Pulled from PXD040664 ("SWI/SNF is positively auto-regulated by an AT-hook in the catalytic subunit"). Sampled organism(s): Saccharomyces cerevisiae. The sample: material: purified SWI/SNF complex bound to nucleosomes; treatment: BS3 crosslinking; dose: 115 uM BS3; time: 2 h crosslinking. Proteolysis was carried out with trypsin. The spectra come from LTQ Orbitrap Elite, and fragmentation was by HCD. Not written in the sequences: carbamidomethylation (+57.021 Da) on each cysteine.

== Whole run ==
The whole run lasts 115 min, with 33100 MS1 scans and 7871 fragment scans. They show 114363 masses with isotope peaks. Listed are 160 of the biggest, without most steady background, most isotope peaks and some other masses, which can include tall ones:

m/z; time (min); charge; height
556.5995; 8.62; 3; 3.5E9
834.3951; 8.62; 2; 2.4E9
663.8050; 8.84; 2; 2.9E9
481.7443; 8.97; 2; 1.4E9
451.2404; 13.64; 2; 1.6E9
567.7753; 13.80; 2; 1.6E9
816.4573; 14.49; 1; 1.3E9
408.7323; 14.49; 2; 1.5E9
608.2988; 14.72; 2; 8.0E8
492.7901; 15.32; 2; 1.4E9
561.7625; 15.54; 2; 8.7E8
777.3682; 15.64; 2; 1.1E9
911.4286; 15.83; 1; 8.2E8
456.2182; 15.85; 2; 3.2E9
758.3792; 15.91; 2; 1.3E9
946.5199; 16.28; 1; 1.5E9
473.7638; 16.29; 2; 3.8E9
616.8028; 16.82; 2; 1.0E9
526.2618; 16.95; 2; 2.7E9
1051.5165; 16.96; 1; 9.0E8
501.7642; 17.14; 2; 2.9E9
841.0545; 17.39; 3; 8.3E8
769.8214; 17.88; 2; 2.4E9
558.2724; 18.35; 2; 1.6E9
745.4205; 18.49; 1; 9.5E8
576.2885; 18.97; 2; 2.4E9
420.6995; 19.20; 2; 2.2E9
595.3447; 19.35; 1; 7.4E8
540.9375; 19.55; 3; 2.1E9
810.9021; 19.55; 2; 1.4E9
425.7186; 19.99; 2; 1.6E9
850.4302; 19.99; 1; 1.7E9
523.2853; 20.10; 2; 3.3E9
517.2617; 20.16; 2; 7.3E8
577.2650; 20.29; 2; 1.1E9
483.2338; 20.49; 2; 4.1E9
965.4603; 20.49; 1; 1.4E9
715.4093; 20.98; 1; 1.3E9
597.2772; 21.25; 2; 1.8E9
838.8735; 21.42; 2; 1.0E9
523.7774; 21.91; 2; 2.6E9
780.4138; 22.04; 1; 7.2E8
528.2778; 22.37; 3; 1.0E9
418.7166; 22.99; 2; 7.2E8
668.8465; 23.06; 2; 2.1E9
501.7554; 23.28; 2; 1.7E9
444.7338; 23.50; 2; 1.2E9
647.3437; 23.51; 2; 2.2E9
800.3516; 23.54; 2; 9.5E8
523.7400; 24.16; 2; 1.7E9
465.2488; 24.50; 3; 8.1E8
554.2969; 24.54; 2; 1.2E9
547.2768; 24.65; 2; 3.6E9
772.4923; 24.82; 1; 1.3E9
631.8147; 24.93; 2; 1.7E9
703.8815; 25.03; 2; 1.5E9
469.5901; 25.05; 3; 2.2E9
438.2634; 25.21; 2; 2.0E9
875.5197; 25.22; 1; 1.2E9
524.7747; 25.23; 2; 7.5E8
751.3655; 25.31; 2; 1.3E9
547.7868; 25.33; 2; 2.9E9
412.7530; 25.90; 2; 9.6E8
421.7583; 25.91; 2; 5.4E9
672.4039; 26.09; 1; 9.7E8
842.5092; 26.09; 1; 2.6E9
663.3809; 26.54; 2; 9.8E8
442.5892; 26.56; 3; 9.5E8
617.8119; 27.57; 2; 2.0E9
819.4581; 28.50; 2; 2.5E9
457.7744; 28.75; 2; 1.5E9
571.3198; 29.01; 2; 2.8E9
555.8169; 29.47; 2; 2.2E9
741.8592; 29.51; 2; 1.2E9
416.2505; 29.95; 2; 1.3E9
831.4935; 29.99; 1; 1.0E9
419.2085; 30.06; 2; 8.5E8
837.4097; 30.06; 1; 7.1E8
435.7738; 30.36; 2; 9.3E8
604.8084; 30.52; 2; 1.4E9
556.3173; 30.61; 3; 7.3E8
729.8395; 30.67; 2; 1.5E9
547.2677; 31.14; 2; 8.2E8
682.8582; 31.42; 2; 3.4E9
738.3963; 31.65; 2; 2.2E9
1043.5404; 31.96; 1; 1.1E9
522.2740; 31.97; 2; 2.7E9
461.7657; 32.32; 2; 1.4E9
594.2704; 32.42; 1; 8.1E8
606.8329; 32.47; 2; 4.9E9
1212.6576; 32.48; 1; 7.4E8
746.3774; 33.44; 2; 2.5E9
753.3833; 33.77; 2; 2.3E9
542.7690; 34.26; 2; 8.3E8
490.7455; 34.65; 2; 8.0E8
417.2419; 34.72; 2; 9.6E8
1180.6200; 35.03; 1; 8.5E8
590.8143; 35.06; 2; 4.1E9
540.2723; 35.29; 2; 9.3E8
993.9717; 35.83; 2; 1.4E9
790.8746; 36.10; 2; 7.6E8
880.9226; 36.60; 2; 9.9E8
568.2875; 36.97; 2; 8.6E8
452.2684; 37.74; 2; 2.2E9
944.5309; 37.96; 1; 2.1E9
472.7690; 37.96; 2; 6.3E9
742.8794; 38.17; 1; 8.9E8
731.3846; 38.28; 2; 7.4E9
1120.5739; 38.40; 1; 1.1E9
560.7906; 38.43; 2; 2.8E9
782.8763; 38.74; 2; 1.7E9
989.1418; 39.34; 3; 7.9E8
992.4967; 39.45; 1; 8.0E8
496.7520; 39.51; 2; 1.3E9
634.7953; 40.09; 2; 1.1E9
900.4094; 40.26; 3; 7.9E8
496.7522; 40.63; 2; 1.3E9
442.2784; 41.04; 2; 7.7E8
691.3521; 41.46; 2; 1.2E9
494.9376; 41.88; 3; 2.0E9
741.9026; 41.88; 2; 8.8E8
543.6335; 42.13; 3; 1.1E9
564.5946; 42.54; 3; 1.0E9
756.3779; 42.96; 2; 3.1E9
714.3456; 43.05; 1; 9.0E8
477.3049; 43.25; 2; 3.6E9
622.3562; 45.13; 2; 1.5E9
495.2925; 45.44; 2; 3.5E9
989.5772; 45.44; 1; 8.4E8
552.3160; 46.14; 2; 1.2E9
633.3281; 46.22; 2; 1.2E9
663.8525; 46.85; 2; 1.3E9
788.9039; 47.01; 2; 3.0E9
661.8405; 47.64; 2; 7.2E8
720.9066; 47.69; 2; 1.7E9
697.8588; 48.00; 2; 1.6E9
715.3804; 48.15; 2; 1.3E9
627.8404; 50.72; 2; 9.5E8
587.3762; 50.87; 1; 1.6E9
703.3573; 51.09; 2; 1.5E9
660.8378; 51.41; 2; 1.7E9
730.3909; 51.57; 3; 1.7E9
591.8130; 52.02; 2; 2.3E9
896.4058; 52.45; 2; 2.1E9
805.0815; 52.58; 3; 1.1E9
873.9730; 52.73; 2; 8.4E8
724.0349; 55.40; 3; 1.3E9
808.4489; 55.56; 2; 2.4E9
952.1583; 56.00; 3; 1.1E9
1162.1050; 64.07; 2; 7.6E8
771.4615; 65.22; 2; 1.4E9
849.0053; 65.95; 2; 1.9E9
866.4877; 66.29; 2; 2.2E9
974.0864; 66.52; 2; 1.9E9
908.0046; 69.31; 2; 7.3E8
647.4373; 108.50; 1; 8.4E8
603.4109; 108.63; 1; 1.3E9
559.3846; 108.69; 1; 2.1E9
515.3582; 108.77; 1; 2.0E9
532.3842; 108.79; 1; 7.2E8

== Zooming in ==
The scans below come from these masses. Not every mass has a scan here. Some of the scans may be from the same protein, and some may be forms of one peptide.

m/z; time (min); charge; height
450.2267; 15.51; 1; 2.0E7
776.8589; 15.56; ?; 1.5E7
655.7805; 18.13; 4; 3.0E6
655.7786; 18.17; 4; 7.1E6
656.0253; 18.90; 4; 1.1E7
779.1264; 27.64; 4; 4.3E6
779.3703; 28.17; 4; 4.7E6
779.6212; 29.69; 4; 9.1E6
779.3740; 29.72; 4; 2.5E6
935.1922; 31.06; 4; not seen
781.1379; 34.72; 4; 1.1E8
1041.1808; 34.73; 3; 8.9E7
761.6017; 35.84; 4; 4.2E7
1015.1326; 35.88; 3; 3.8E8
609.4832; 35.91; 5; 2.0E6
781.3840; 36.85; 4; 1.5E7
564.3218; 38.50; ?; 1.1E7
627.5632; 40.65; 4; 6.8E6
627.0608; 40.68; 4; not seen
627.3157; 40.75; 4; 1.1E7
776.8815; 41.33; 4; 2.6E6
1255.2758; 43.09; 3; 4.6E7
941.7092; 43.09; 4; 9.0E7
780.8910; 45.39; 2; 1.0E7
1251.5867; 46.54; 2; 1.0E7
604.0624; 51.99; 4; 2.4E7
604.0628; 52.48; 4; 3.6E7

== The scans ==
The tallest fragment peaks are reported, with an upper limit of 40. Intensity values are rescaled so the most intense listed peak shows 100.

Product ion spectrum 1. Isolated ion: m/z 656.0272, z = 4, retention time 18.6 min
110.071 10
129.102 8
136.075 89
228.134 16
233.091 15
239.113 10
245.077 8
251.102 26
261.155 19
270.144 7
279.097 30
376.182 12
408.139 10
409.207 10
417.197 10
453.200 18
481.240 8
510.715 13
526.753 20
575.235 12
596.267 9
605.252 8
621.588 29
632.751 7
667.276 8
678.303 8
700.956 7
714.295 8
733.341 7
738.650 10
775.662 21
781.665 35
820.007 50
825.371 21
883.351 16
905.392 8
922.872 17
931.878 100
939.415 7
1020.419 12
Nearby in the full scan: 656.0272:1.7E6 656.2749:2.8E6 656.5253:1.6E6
Candidate peptides:
#1 YDEITHPPSTTDDEN(+0.98)GDKNDN(+0.98)GGK | very high, 98%
Fragment matches: y3 (261.155); y4 (376.182); y6 (605.252); y7 (733.341); y9 (905.392); y9^2+ (453.200); y10 (1020.419); y10^2+ (510.715); y11^2+ (575.235); y12^2+ (632.751); y17^2+ (883.351); y18^2+ (931.878); y18^3+ (621.588); y19^3+ (667.276); y20^3+ (700.956); y21^3+ (738.650); y22^3+ (781.665); y23^3+ (820.007); b2 (279.097); b3 (408.139); y1-18 (129.102); y18-18^2+ (922.872); a2 (251.102); TH internal (239.113); DE internal (245.077); EITH internal (481.240); H immonium (110.071); Y immonium (136.075)

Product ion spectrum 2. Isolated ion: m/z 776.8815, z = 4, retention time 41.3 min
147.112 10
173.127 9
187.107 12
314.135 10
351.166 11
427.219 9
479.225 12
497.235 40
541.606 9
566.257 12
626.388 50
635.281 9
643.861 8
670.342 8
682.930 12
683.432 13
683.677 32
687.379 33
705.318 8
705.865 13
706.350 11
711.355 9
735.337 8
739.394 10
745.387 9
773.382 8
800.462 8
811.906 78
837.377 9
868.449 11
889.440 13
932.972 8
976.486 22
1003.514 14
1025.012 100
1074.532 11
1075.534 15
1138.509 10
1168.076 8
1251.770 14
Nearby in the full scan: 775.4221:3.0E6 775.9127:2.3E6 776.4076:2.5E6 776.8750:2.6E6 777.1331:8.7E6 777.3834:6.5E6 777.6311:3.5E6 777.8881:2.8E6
Candidate peptides:
#1 (-17.03)-QLGNTSSVANTPSEIPDAHKAEQEDIIEK | high, 90%
Fragment matches: y1 (147.112); y9 (1074.532); y11^2+ (670.342); y12^2+ (705.865); y14^2+ (811.906); y14^3+ (541.606); y15^2+ (868.449); y16^2+ (932.972); y17^2+ (976.486); y18^2+ (1025.012); y18^3+ (683.677); y19^2+ (1075.534); y21^2+ (1168.076); b5 (497.235); b5-18 (479.225); b6-18 (566.257); SV internal (187.107); PSE internal (314.135); PSEI internal (427.219)

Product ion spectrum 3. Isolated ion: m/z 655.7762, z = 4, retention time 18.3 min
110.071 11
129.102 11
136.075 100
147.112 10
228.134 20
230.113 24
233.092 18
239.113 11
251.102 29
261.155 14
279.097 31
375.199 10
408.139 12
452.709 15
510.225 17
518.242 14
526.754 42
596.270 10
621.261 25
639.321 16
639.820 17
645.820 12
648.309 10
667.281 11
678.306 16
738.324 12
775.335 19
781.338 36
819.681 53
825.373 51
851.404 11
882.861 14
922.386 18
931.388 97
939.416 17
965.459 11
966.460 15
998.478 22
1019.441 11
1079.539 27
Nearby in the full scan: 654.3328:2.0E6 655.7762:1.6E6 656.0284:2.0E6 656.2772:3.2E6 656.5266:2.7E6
Against scan 1, the neutral mass is about 1.00 Da lighter. The peaks in common include scan 1's b2, b3 and y3. Moved by the same mass, divided by the ion's charge: scan 1's y9^2+ to 452.709, y10^2+ to 510.225, y17^2+ to 882.861, y18^2+ to 931.388, y18^3+ to 621.261.
Candidate peptides:
#1 YDEITHPPSTTDDEN(+0.98)GDKNDNGGK | high, 85%
Fragment matches: y1 (147.112); y3 (261.155); y4 (375.199); y9^2+ (452.709); y10 (1019.441); y10^2+ (510.225); y17^2+ (882.861); y18^2+ (931.388); y18^3+ (621.261); y21^3+ (738.324); y22^3+ (781.338); y23^3+ (819.681); b2 (279.097); b3 (408.139); y1-18 (129.102); y18-18^2+ (922.386); a2 (251.102); TH internal (239.113); H immonium (110.071); Y immonium (136.075)

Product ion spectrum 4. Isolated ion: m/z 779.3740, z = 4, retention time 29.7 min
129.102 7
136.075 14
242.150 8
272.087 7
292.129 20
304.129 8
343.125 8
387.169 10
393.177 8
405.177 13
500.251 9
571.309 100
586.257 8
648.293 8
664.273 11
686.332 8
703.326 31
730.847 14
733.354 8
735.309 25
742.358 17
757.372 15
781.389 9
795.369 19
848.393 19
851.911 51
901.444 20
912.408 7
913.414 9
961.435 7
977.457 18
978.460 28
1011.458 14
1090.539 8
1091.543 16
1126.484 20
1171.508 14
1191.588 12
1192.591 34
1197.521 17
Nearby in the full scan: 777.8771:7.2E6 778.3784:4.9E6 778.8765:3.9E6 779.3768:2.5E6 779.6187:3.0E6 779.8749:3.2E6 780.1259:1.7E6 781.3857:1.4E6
Candidate peptides:
#1 IQKEEEPENNTVIEGVKEESQPDENTK via the M+1 peak | low, 60%
#2 IQKEEEPEN(+0.98)NTVIEGVKEESQPDENTK | very low, 15%
#3 IQKEEEPENN(+0.98)TVIEGVKEESQPDENTK | very low, 15%
Fragment matches, assuming the first: y6 (703.326); y13^2+ (730.847); y14^2+ (795.369); y15^2+ (851.911); y16^2+ (901.444); b2 (242.150); b6 (757.372); y1-18 (129.102); b11-17^2+ (648.293)

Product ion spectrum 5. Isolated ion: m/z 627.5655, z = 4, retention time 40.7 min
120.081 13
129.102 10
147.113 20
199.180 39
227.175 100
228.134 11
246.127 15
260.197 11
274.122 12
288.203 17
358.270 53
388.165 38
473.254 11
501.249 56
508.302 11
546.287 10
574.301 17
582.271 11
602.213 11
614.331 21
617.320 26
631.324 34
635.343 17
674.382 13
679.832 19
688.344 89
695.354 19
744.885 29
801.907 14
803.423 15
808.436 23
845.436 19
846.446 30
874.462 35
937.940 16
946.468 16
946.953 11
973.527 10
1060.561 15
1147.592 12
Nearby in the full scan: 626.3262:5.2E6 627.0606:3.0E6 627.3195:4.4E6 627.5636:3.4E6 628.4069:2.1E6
Candidate peptides:
#1 CLNLISDSNINNSSVAEKEEIR via the M+2 peak | very high, 99%
Fragment matches: y2 (288.203); y4 (546.287); y5 (674.382); y6 (803.423); y7 (874.462); y8 (973.527); y9 (1060.561); y10 (1147.592); y10^2+ (574.301); y11^2+ (631.324); y12^2+ (688.344); y13^2+ (744.885); y14^2+ (801.907); b2 (274.122); b3 (388.165); b4 (501.249); b5 (614.331); y12-17^2+ (679.832); y17-17^2+ (937.940); a2 (246.127); a4 (473.254); LI-28 internal (199.180); LI internal (227.175); LN internal (228.134)

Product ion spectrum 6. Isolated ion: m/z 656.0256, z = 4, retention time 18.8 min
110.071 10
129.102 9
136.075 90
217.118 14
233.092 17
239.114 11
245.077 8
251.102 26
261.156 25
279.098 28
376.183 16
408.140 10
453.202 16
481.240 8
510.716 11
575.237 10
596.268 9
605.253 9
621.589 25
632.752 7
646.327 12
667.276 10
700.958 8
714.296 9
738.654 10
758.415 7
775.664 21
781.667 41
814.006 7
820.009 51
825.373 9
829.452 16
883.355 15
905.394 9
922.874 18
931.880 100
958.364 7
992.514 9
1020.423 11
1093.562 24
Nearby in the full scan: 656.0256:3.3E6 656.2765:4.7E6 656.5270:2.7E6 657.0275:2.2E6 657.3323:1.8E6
The same precursor as scan 1 and at about the same time. Recurring here: scan 1's y17^2+, y18^2+, y18^3+, y19^3+, y20^3+, y21^3+, y22^3+ and y23^3+.
Candidate peptides:
#1 YDEITHPPSTTDDEN(+0.98)GDKNDN(+0.98)GGK | very high, 98%
Fragment matches: y3 (261.156); y4 (376.183); y6 (605.253); y9 (905.394); y9^2+ (453.202); y10 (1020.423); y10^2+ (510.716); y11^2+ (575.237); y12^2+ (632.752); y17^2+ (883.355); y18^2+ (931.880); y18^3+ (621.589); y19^3+ (667.276); y20^3+ (700.958); y21^3+ (738.654); y22^3+ (781.667); y23^3+ (820.009); b2 (279.098); b3 (408.140); y1-18 (129.102); y18-18^2+ (922.874); a2 (251.102); TH internal (239.114); DE internal (245.077); EITH internal (481.240); H immonium (110.071); Y immonium (136.075)

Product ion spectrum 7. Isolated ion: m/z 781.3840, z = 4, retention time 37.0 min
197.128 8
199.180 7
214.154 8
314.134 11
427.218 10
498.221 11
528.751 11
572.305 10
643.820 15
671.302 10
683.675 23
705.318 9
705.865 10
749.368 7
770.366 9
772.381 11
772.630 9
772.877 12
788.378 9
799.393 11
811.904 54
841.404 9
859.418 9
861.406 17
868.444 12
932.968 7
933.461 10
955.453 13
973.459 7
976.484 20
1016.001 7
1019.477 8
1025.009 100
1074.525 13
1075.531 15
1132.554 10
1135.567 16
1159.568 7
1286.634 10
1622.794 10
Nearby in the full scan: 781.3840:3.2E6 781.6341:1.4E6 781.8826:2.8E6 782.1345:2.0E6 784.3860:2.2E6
Relative to scan 2, this peptide measures about 18.01 Da heavier. Shared peaks include that scan's y12^2+, y14^2+, y15^2+, y16^2+, y17^2+ and y19^2+.
Candidate peptides:
#1 QLGN(+0.98)TSSVANTPSEIPDAHKAEQEDIIEK | low, 60%
#2 Q(+0.98)LGNTSSVANTPSEIPDAHKAEQEDIIEK | very low, 25%
Too few site-determining ions to place the modification firmly.
Fragment matches, assuming the first: y12^2+ (705.865); y14 (1622.794); y14^2+ (811.904); y15^2+ (868.444); y16^2+ (932.968); y17^2+ (976.484); y19^2+ (1075.531); y20^2+ (1132.554); y28^4+ (749.368); b8 (788.378); b9 (859.418); b10 (973.459); b20^2+ (1025.009); b20^3+ (683.675); y21-17^2+ (1159.568); b5-17 (498.221); b7-18 (671.302); b8-18 (770.366); b9-18 (841.404); b10-18 (955.453); b20-18^2+ (1016.001); a2 (214.154); PSE internal (314.134); PSEI internal (427.218)

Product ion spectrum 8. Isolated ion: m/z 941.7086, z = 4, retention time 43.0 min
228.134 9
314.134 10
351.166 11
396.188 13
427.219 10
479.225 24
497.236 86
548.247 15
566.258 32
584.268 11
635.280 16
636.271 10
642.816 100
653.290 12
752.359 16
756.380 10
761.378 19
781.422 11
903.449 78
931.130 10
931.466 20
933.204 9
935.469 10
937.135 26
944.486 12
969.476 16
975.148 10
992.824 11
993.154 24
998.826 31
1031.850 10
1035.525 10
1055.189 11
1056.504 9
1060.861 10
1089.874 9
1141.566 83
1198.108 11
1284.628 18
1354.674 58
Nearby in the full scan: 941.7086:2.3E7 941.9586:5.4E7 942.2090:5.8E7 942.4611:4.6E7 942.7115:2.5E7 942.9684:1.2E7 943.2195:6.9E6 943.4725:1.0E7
Against scan 2, this peptide measures about 659.31 Da heavier. Recurring here: that scan's b5. Shifted by that mass, divided by the ion's charge: scan 2's y12^2+ to 1035.525 (y18^2+ here), y14^2+ to 1141.566 (y20^2+ here), y14^3+ to 761.378 (y20^3+ here), y15^2+ to 1198.108 (y21^2+ here), y18^2+ to 1354.674 (y24^2+ here).
Candidate peptides:
#1 (-17.03)-QLGNTSSVANTPSEIPDAHKAEQEDIIEKTESVDK | high, 90%
Fragment matches: y8 (935.469); y18^2+ (1035.525); y20^2+ (1141.566); y20^3+ (761.378); y21^2+ (1198.108); y24^2+ (1354.674); y24^3+ (903.449); y25^3+ (937.135); y26^3+ (975.148); y27^3+ (998.826); y28^3+ (1031.850); y29^3+ (1060.861); y30^3+ (1089.874); b4 (396.188); b5 (497.236); b6 (584.268); b11 (1056.504); b5-18 (479.225); b6-18 (566.258); b7-18 (653.290); b8-18 (752.359); PSE internal (314.134); PSEI internal (427.219)

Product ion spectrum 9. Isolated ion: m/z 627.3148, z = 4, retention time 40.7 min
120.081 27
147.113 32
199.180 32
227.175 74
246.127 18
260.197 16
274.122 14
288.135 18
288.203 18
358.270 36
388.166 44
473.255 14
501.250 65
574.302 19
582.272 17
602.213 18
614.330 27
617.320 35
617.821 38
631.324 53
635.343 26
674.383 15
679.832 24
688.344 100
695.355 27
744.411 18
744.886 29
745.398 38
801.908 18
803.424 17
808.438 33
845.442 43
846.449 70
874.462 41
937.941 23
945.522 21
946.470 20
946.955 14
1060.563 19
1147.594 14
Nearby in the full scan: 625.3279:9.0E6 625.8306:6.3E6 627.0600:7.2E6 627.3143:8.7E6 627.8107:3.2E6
Candidate peptides:
#1 CLNLISDSNINNSSVAEKEEIR via the M+1 peak | very high, 98%
Fragment matches: y2 (288.203); y5 (674.383); y6 (803.424); y7 (874.462); y9 (1060.563); y10 (1147.594); y10^2+ (574.302); y11^2+ (631.324); y12^2+ (688.344); y13^2+ (744.886); y14^2+ (801.908); b2 (274.122); b3 (388.166); b4 (501.250); b5 (614.330); y12-17^2+ (679.832); y17-17^2+ (937.941); a2 (246.127); a4 (473.255); LI-28 internal (199.180); LI internal (227.175)

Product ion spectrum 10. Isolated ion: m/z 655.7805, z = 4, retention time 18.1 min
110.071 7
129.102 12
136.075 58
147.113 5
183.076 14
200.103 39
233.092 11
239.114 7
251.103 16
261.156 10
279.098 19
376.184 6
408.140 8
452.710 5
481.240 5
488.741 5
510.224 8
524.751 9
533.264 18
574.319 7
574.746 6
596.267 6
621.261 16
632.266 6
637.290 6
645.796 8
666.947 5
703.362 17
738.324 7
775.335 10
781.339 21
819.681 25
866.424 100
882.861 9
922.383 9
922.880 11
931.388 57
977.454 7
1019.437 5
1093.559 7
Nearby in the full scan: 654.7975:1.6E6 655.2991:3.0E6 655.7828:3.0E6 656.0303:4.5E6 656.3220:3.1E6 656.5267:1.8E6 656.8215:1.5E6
The same precursor as scan 3 and at about the same time. A modification may sit on another residue here, which would move the fragments between the two sites. Recurring here: that scan's y10, y10^2+, y17^2+, y18^2+, y18^3+, y21^3+, y22^3+ and y23^3+.
Candidate peptides:
#1 YDEITHPPSTTDDENGDKNDN(+0.98)GGK | low, 55%
#2 YDEITHPPSTTDDEN(+0.98)GDKNDNGGK | low, 45%
Too few site-determining ions to place the modification firmly.
Fragment matches, assuming the first: y1 (147.113); y3 (261.156); y4 (376.184); y10 (1019.437); y10^2+ (510.224); y11^2+ (574.746); y17^2+ (882.861); y18^2+ (931.388); y18^3+ (621.261); y19^3+ (666.947); y21^3+ (738.324); y22^3+ (781.339); y23^3+ (819.681); b2 (279.098); b3 (408.140); y1-18 (129.102); y18-18^2+ (922.383); y18-17^2+ (922.880); a2 (251.103); TH internal (239.114); EITH internal (481.240); H immonium (110.071); Y immonium (136.075)

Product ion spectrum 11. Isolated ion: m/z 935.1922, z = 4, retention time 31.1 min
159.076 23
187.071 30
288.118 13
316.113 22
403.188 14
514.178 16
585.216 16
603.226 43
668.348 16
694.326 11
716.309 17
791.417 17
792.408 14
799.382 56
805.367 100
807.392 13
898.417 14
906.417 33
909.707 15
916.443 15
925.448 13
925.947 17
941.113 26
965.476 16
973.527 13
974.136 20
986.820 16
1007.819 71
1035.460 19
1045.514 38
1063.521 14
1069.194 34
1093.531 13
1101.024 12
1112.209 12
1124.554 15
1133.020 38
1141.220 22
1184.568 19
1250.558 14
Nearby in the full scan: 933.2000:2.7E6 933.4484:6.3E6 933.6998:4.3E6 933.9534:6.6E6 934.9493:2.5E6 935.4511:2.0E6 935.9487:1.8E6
Candidate peptides:
#1 DAESEAITVTAKQQPTM(+15.99)QANKLDSQETPSTEESR via the M+1 peak | moderate, 80%
Fragment matches: y7 (805.367); y7^2+ (403.188); y8 (906.417); y9 (1035.460); y11 (1250.558); y20^2+ (1133.020); y25^3+ (941.113); y26^3+ (974.136); y27^3+ (1007.819); y28^3+ (1045.514); y29^3+ (1069.194); y30^3+ (1112.209); y31^3+ (1141.220); b2 (187.071); b3 (316.113); b6 (603.226); b7 (716.309); y20-64^2+ (1101.024); b5-18 (514.178); b6-18 (585.216); b9-18 (898.417); a2 (159.076); a3 (288.118)

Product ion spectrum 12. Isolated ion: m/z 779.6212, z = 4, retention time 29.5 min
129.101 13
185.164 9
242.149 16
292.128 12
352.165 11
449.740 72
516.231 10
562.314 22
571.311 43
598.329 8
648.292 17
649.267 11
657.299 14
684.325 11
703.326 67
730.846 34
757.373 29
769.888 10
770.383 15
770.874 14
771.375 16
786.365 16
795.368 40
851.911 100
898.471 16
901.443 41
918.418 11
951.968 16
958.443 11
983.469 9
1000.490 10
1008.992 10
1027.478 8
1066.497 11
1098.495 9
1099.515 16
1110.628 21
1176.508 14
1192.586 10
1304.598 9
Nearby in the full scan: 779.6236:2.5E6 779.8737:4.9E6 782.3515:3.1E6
Candidate peptides:
#1 IQKEEEPEN(+0.98)NTVIEGVKEESQPDENTK via the M+1 peak | high, 85%
Fragment matches: y6 (703.326); y6^2+ (352.165); y8 (918.418); y10 (1176.508); y11 (1304.598); y13^2+ (730.846); y14^2+ (795.368); y15^2+ (851.911); y16^2+ (901.443); y17^2+ (951.968); y18^2+ (1008.992); y19^2+ (1066.497); y25^3+ (958.443); b2 (242.149); b6 (757.373); b8 (983.469); b9 (1098.495); b11^2+ (657.299); y1-18 (129.101); y14-18^2+ (786.365); b11-18^2+ (648.292); KEEE internal (516.231)

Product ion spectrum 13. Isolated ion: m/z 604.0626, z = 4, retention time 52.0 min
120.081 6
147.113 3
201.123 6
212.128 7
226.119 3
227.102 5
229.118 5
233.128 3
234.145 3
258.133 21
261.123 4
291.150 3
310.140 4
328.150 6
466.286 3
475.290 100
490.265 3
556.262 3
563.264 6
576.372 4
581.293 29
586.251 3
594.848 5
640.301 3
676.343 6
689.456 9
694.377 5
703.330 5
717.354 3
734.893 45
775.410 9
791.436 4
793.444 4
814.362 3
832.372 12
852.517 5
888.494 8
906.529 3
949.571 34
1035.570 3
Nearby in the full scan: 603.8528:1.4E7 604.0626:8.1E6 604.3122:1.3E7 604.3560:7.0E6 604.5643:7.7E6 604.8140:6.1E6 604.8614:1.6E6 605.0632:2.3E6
Candidate peptides:
#1 VEPETFEIPQAHEIVIPSYSK | very high, 99%
Fragment matches: y1 (147.113); y2 (234.145); y5 (581.293); y5^2+ (291.150); y6 (694.377); y7 (793.444); y8 (906.529); y9 (1035.570); y13^2+ (734.893); y13^3+ (490.265); y14^2+ (791.436); b2 (229.118); b5 (556.262); b6 (703.330); b7 (832.372); b7-18 (814.362); a2 (201.123); PET-18 internal (310.140); PET internal (328.150); PQAHEI internal (676.343); F immonium (120.081)

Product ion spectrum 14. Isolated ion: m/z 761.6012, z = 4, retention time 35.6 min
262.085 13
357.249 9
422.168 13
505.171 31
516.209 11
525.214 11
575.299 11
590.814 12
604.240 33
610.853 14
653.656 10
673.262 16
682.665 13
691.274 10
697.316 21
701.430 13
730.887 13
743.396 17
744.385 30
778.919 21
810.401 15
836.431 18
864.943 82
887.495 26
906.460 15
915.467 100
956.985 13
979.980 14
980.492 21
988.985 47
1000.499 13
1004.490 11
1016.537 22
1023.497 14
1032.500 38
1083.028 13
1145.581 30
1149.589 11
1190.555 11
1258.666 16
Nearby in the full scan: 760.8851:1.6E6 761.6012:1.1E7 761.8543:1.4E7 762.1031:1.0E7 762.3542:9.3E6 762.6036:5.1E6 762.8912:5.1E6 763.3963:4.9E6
Candidate peptides:
#1 M(+15.99)NNEVSTSTSM(+15.99)TGDANLLEEGETSRPLK | very high, 99%
Fragment matches: y3 (357.249); y6 (701.430); y8 (887.495); y9 (1016.537); y10 (1145.581); y11 (1258.666); y13^2+ (743.396); y14^2+ (778.919); y15^2+ (836.431); y16^2+ (864.943); y17^2+ (915.467); y18^2+ (988.985); y19^2+ (1032.500); y20^2+ (1083.028); b2 (262.085); b4 (505.171); b5 (604.240); b6 (691.274); y17-18^2+ (906.460); y18-64^2+ (956.985); y18-18^2+ (979.980); y19-64^2+ (1000.499); y19-18^2+ (1023.497); b6-18 (673.262)

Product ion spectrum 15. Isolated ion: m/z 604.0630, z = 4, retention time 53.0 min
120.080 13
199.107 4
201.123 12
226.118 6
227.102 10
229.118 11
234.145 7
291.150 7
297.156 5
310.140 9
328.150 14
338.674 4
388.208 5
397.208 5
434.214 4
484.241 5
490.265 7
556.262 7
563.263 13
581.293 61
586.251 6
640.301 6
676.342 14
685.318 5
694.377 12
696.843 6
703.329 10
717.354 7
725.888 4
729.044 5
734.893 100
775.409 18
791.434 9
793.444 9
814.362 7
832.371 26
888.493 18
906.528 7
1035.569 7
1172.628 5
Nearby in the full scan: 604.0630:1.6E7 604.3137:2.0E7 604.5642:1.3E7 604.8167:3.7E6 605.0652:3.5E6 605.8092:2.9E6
The same precursor as scan 13. The peaks in common include that scan's y5^2+, y6, y7, y8, y9, y13^2+, y13^3+ and y14^2+.
Candidate peptides:
#1 VEPETFEIPQAHEIVIPSYSK | very high, 99%
Fragment matches: y2 (234.145); y3 (397.208); y3^2+ (199.107); y4 (484.241); y5 (581.293); y5^2+ (291.150); y6 (694.377); y7 (793.444); y8 (906.528); y9 (1035.569); y10 (1172.628); y13^2+ (734.893); y13^3+ (490.265); y14^2+ (791.434); y19^3+ (729.044); b2 (229.118); b5 (556.262); b6 (703.329); b7 (832.371); y13-18^2+ (725.888); b6-18 (685.318); b7-18 (814.362); a2 (201.123); PQ internal (226.118); EP internal (227.102); PQA internal (297.156); PET-18 internal (310.140); PET internal (328.150); PQAH internal (434.214); PQAHEI internal (676.342); F immonium (120.080)

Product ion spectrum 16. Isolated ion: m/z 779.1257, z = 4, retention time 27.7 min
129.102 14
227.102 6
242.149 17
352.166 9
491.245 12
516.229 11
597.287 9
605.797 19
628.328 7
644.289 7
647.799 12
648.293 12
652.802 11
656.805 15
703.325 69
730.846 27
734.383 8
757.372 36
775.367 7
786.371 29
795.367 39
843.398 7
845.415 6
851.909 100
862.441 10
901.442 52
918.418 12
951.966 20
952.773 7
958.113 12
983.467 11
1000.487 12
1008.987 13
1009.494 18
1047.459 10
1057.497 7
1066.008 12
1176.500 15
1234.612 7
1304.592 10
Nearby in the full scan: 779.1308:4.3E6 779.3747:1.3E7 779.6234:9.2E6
Candidate peptides:
#1 IQKEEEPENNTVIEGVKEESQPDENTK | very high, 99%
Fragment matches: y4 (491.245); y6 (703.325); y6^2+ (352.166); y8 (918.418); y9 (1047.459); y10 (1176.500); y11 (1304.592); y11^2+ (652.802); y13^2+ (730.846); y14^2+ (795.367); y15^2+ (851.909); y16^2+ (901.442); y17^2+ (951.966); y18^2+ (1008.987); y19^2+ (1066.008); y21^3+ (786.371); y25^3+ (958.113); b2 (242.149); b5 (628.328); b6 (757.372); b8 (983.467); b11^2+ (656.805); y1-18 (129.102); y11-17^2+ (644.289); y15-17^2+ (843.398); y19-17^2+ (1057.497); b11-18^2+ (647.799); b11-17^2+ (648.293); EP internal (227.102); KEEE internal (516.229); y18^2+ 13C (1009.494)

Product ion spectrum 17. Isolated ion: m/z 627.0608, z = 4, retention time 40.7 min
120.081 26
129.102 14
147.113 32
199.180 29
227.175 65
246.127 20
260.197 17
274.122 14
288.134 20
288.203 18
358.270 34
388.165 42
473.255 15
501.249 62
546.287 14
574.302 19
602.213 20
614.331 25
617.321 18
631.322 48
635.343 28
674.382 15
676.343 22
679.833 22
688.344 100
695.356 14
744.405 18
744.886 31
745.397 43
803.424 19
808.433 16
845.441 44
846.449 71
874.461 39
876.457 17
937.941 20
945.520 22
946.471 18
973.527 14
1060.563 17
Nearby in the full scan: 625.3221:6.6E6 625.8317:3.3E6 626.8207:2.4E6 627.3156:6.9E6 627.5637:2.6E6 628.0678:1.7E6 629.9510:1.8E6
Candidate peptides:
#1 CLNLISDSNINNSSVAEKEEIR | very high, 99%
Fragment matches: y2 (288.203); y4 (546.287); y5 (674.382); y6 (803.424); y7 (874.461); y8 (973.527); y9 (1060.563); y10^2+ (574.302); y11^2+ (631.322); y12^2+ (688.344); y13^2+ (744.886); b2 (274.122); b3 (388.165); b4 (501.249); b5 (614.331); y12-17^2+ (679.833); y17-17^2+ (937.941); a2 (246.127); a4 (473.255); LI-28 internal (199.180); LI internal (227.175)

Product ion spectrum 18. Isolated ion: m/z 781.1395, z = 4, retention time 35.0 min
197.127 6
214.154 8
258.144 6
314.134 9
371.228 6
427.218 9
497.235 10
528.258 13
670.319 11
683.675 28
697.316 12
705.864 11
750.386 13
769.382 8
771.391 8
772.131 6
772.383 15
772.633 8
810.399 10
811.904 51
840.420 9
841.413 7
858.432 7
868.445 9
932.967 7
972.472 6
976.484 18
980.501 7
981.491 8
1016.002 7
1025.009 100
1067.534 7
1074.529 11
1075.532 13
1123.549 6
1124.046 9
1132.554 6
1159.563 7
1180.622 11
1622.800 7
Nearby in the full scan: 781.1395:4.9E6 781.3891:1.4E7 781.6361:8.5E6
Against scan 2, the neutral mass is about 17.03 Da heavier. Recurring here: that scan's y12^2+, y14^2+, y15^2+, y16^2+, y17^2+, y18^2+, y18^3+ and y19^2+.
Candidate peptides:
#1 QLGNTSSVANTPSEIPDAHKAEQEDIIEK | high, 90%
Fragment matches: y9 (1074.529); y12^2+ (705.864); y14 (1622.800); y14^2+ (811.904); y15^2+ (868.445); y16^2+ (932.967); y17^2+ (976.484); y18^2+ (1025.009); y18^3+ (683.675); y19^2+ (1075.532); y20^2+ (1132.554); b9 (858.432); b10 (972.472); y2-18 (258.144); y3-18 (371.228); y20-18^2+ (1123.549); y20-17^2+ (1124.046); y21-17^2+ (1159.563); b5-17 (497.235); b7-18 (670.319); b8-18 (769.382); b9-18 (840.420); a2 (214.154); PSE internal (314.134); PSEI internal (427.218)

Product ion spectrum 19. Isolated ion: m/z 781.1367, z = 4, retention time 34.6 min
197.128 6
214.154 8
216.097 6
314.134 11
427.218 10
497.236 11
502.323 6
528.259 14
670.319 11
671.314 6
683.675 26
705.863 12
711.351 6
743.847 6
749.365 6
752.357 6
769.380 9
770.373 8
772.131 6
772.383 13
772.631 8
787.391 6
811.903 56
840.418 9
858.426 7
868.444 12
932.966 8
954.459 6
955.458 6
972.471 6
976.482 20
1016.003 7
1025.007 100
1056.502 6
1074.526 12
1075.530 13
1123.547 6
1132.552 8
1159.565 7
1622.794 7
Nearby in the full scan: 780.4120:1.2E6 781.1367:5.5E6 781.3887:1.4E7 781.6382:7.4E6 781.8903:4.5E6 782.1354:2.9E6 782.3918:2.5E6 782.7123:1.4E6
The same precursor as scan 18 and at about the same time. Recurring here: scan 18's y14^2+, y15^2+, y16^2+, y17^2+, y18^2+, y18^3+, y19^2+ and y20^2+.
Candidate peptides:
#1 QLGNTSSVANTPSEIPDAHKAEQEDIIEK | high, 90%
Fragment matches: y4 (502.323); y9 (1074.526); y12^2+ (705.863); y14 (1622.794); y14^2+ (811.903); y15^2+ (868.444); y16^2+ (932.966); y17^2+ (976.482); y18^2+ (1025.007); y18^3+ (683.675); y19^2+ (1075.530); y20^2+ (1132.552); b8 (787.391); b9 (858.426); b10 (972.471); y20-18^2+ (1123.547); y21-17^2+ (1159.565); b5-17 (497.236); b7-18 (670.319); b8-18 (769.380); b8-17 (770.373); b9-18 (840.418); b10-18 (954.459); b11-17 (1056.502); a2 (214.154); NT internal (216.097); PSE internal (314.134); PSEI internal (427.218); b10-18 13C (955.458)

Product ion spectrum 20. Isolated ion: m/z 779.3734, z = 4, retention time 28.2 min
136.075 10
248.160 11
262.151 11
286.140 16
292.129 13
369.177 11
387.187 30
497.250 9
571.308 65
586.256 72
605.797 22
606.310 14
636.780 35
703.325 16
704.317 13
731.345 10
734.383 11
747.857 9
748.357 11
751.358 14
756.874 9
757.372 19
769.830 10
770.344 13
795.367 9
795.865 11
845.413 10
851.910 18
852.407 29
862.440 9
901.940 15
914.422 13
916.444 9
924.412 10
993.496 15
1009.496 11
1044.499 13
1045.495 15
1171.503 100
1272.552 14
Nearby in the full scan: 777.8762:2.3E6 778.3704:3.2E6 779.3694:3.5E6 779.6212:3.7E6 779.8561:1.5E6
Relative to scan 16, the neutral mass is about 0.99 Da heavier. Shared peaks include that scan's b6. Moved by the same mass, divided by the ion's charge: scan 16's y6 to 704.317, y13^2+ to 731.345, y14^2+ to 795.865, y15^2+ to 852.407, y16^2+ to 901.940.
Candidate peptides:
#1 IQKEEEPENNTVIEGVKEESQPDEN(+0.98)TK | low, 60%
#2 IQKEEEPENNTVIEGVKEESQ(+0.98)PDENTK | very low, 20%
Too few site-determining ions to place the modification firmly.
Fragment matches, assuming the first: y2 (248.160); y6 (704.317); y13^2+ (731.345); y14^2+ (795.865); y15^2+ (852.407); y16^2+ (901.940); y18^2+ (1009.496); b6 (757.372)

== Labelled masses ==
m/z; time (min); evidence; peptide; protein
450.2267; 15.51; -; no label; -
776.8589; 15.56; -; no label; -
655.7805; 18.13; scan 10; YDEITHPPSTTDDENGDKNDN(+0.98)GGK (site uncertain); SWI3
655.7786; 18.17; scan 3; YDEITHPPSTTDDEN(+0.98)GDKNDNGGK; SWI3
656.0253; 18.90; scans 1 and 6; YDEITHPPSTTDDEN(+0.98)GDKNDN(+0.98)GGK; SWI3
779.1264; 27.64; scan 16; IQKEEEPENNTVIEGVKEESQPDENTK; SWI3
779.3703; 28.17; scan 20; IQKEEEPENNTVIEGVKEESQPDEN(+0.98)TK (uncertain); SWI3, if the peptide is right
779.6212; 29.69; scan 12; IQKEEEPEN(+0.98)NTVIEGVKEESQPDENTK via the M+1 peak; SWI3
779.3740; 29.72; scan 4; IQKEEEPENNTVIEGVKEESQPDENTK via the M+1 peak (modification uncertain); SWI3
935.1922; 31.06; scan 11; DAESEAITVTAKQQPTM(+15.99)QANKLDSQETPSTEESR via the M+1 peak (uncertain); SWI3, if the peptide is right
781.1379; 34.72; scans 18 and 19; QLGNTSSVANTPSEIPDAHKAEQEDIIEK; SWI3
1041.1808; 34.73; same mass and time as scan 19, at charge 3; QLGNTSSVANTPSEIPDAHKAEQEDIIEK; SWI3
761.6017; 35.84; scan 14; M(+15.99)NNEVSTSTSM(+15.99)TGDANLLEEGETSRPLK; SWI3
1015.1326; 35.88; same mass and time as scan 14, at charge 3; M(+15.99)NNEVSTSTSM(+15.99)TGDANLLEEGETSRPLK; SWI3
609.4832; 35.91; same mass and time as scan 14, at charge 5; M(+15.99)NNEVSTSTSM(+15.99)TGDANLLEEGETSRPLK; SWI3
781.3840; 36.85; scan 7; QLGN(+0.98)TSSVANTPSEIPDAHKAEQEDIIEK (site uncertain); SWI3
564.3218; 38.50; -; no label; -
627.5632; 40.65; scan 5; CLNLISDSNINNSSVAEKEEIR via the M+2 peak; SWI3
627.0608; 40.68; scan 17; CLNLISDSNINNSSVAEKEEIR; SWI3
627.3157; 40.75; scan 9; CLNLISDSNINNSSVAEKEEIR via the M+1 peak; SWI3
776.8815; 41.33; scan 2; (-17.03)-QLGNTSSVANTPSEIPDAHKAEQEDIIEK; SWI3
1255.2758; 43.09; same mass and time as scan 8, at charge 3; (-17.03)-QLGNTSSVANTPSEIPDAHKAEQEDIIEKTESVDK; SWI3
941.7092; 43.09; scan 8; (-17.03)-QLGNTSSVANTPSEIPDAHKAEQEDIIEKTESVDK; SWI3
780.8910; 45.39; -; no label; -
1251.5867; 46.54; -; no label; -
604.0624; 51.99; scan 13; VEPETFEIPQAHEIVIPSYSK; SWI3
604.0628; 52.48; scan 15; VEPETFEIPQAHEIVIPSYSK; SWI3

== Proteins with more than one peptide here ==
- Scans 1, 2, 3, 4, 5, 6, 7, 8, 9, 10, 12, 13, 14, 15, 16, 17, 18 and 19: 7 peptides of SWI/SNF complex subunit SWI3 (SWI3, P32591). These scans cover residues 166-192, 225-259, 292-312, 464-515 and 743-764 of its 825 residues. Scans 11 and 20 may belong here too.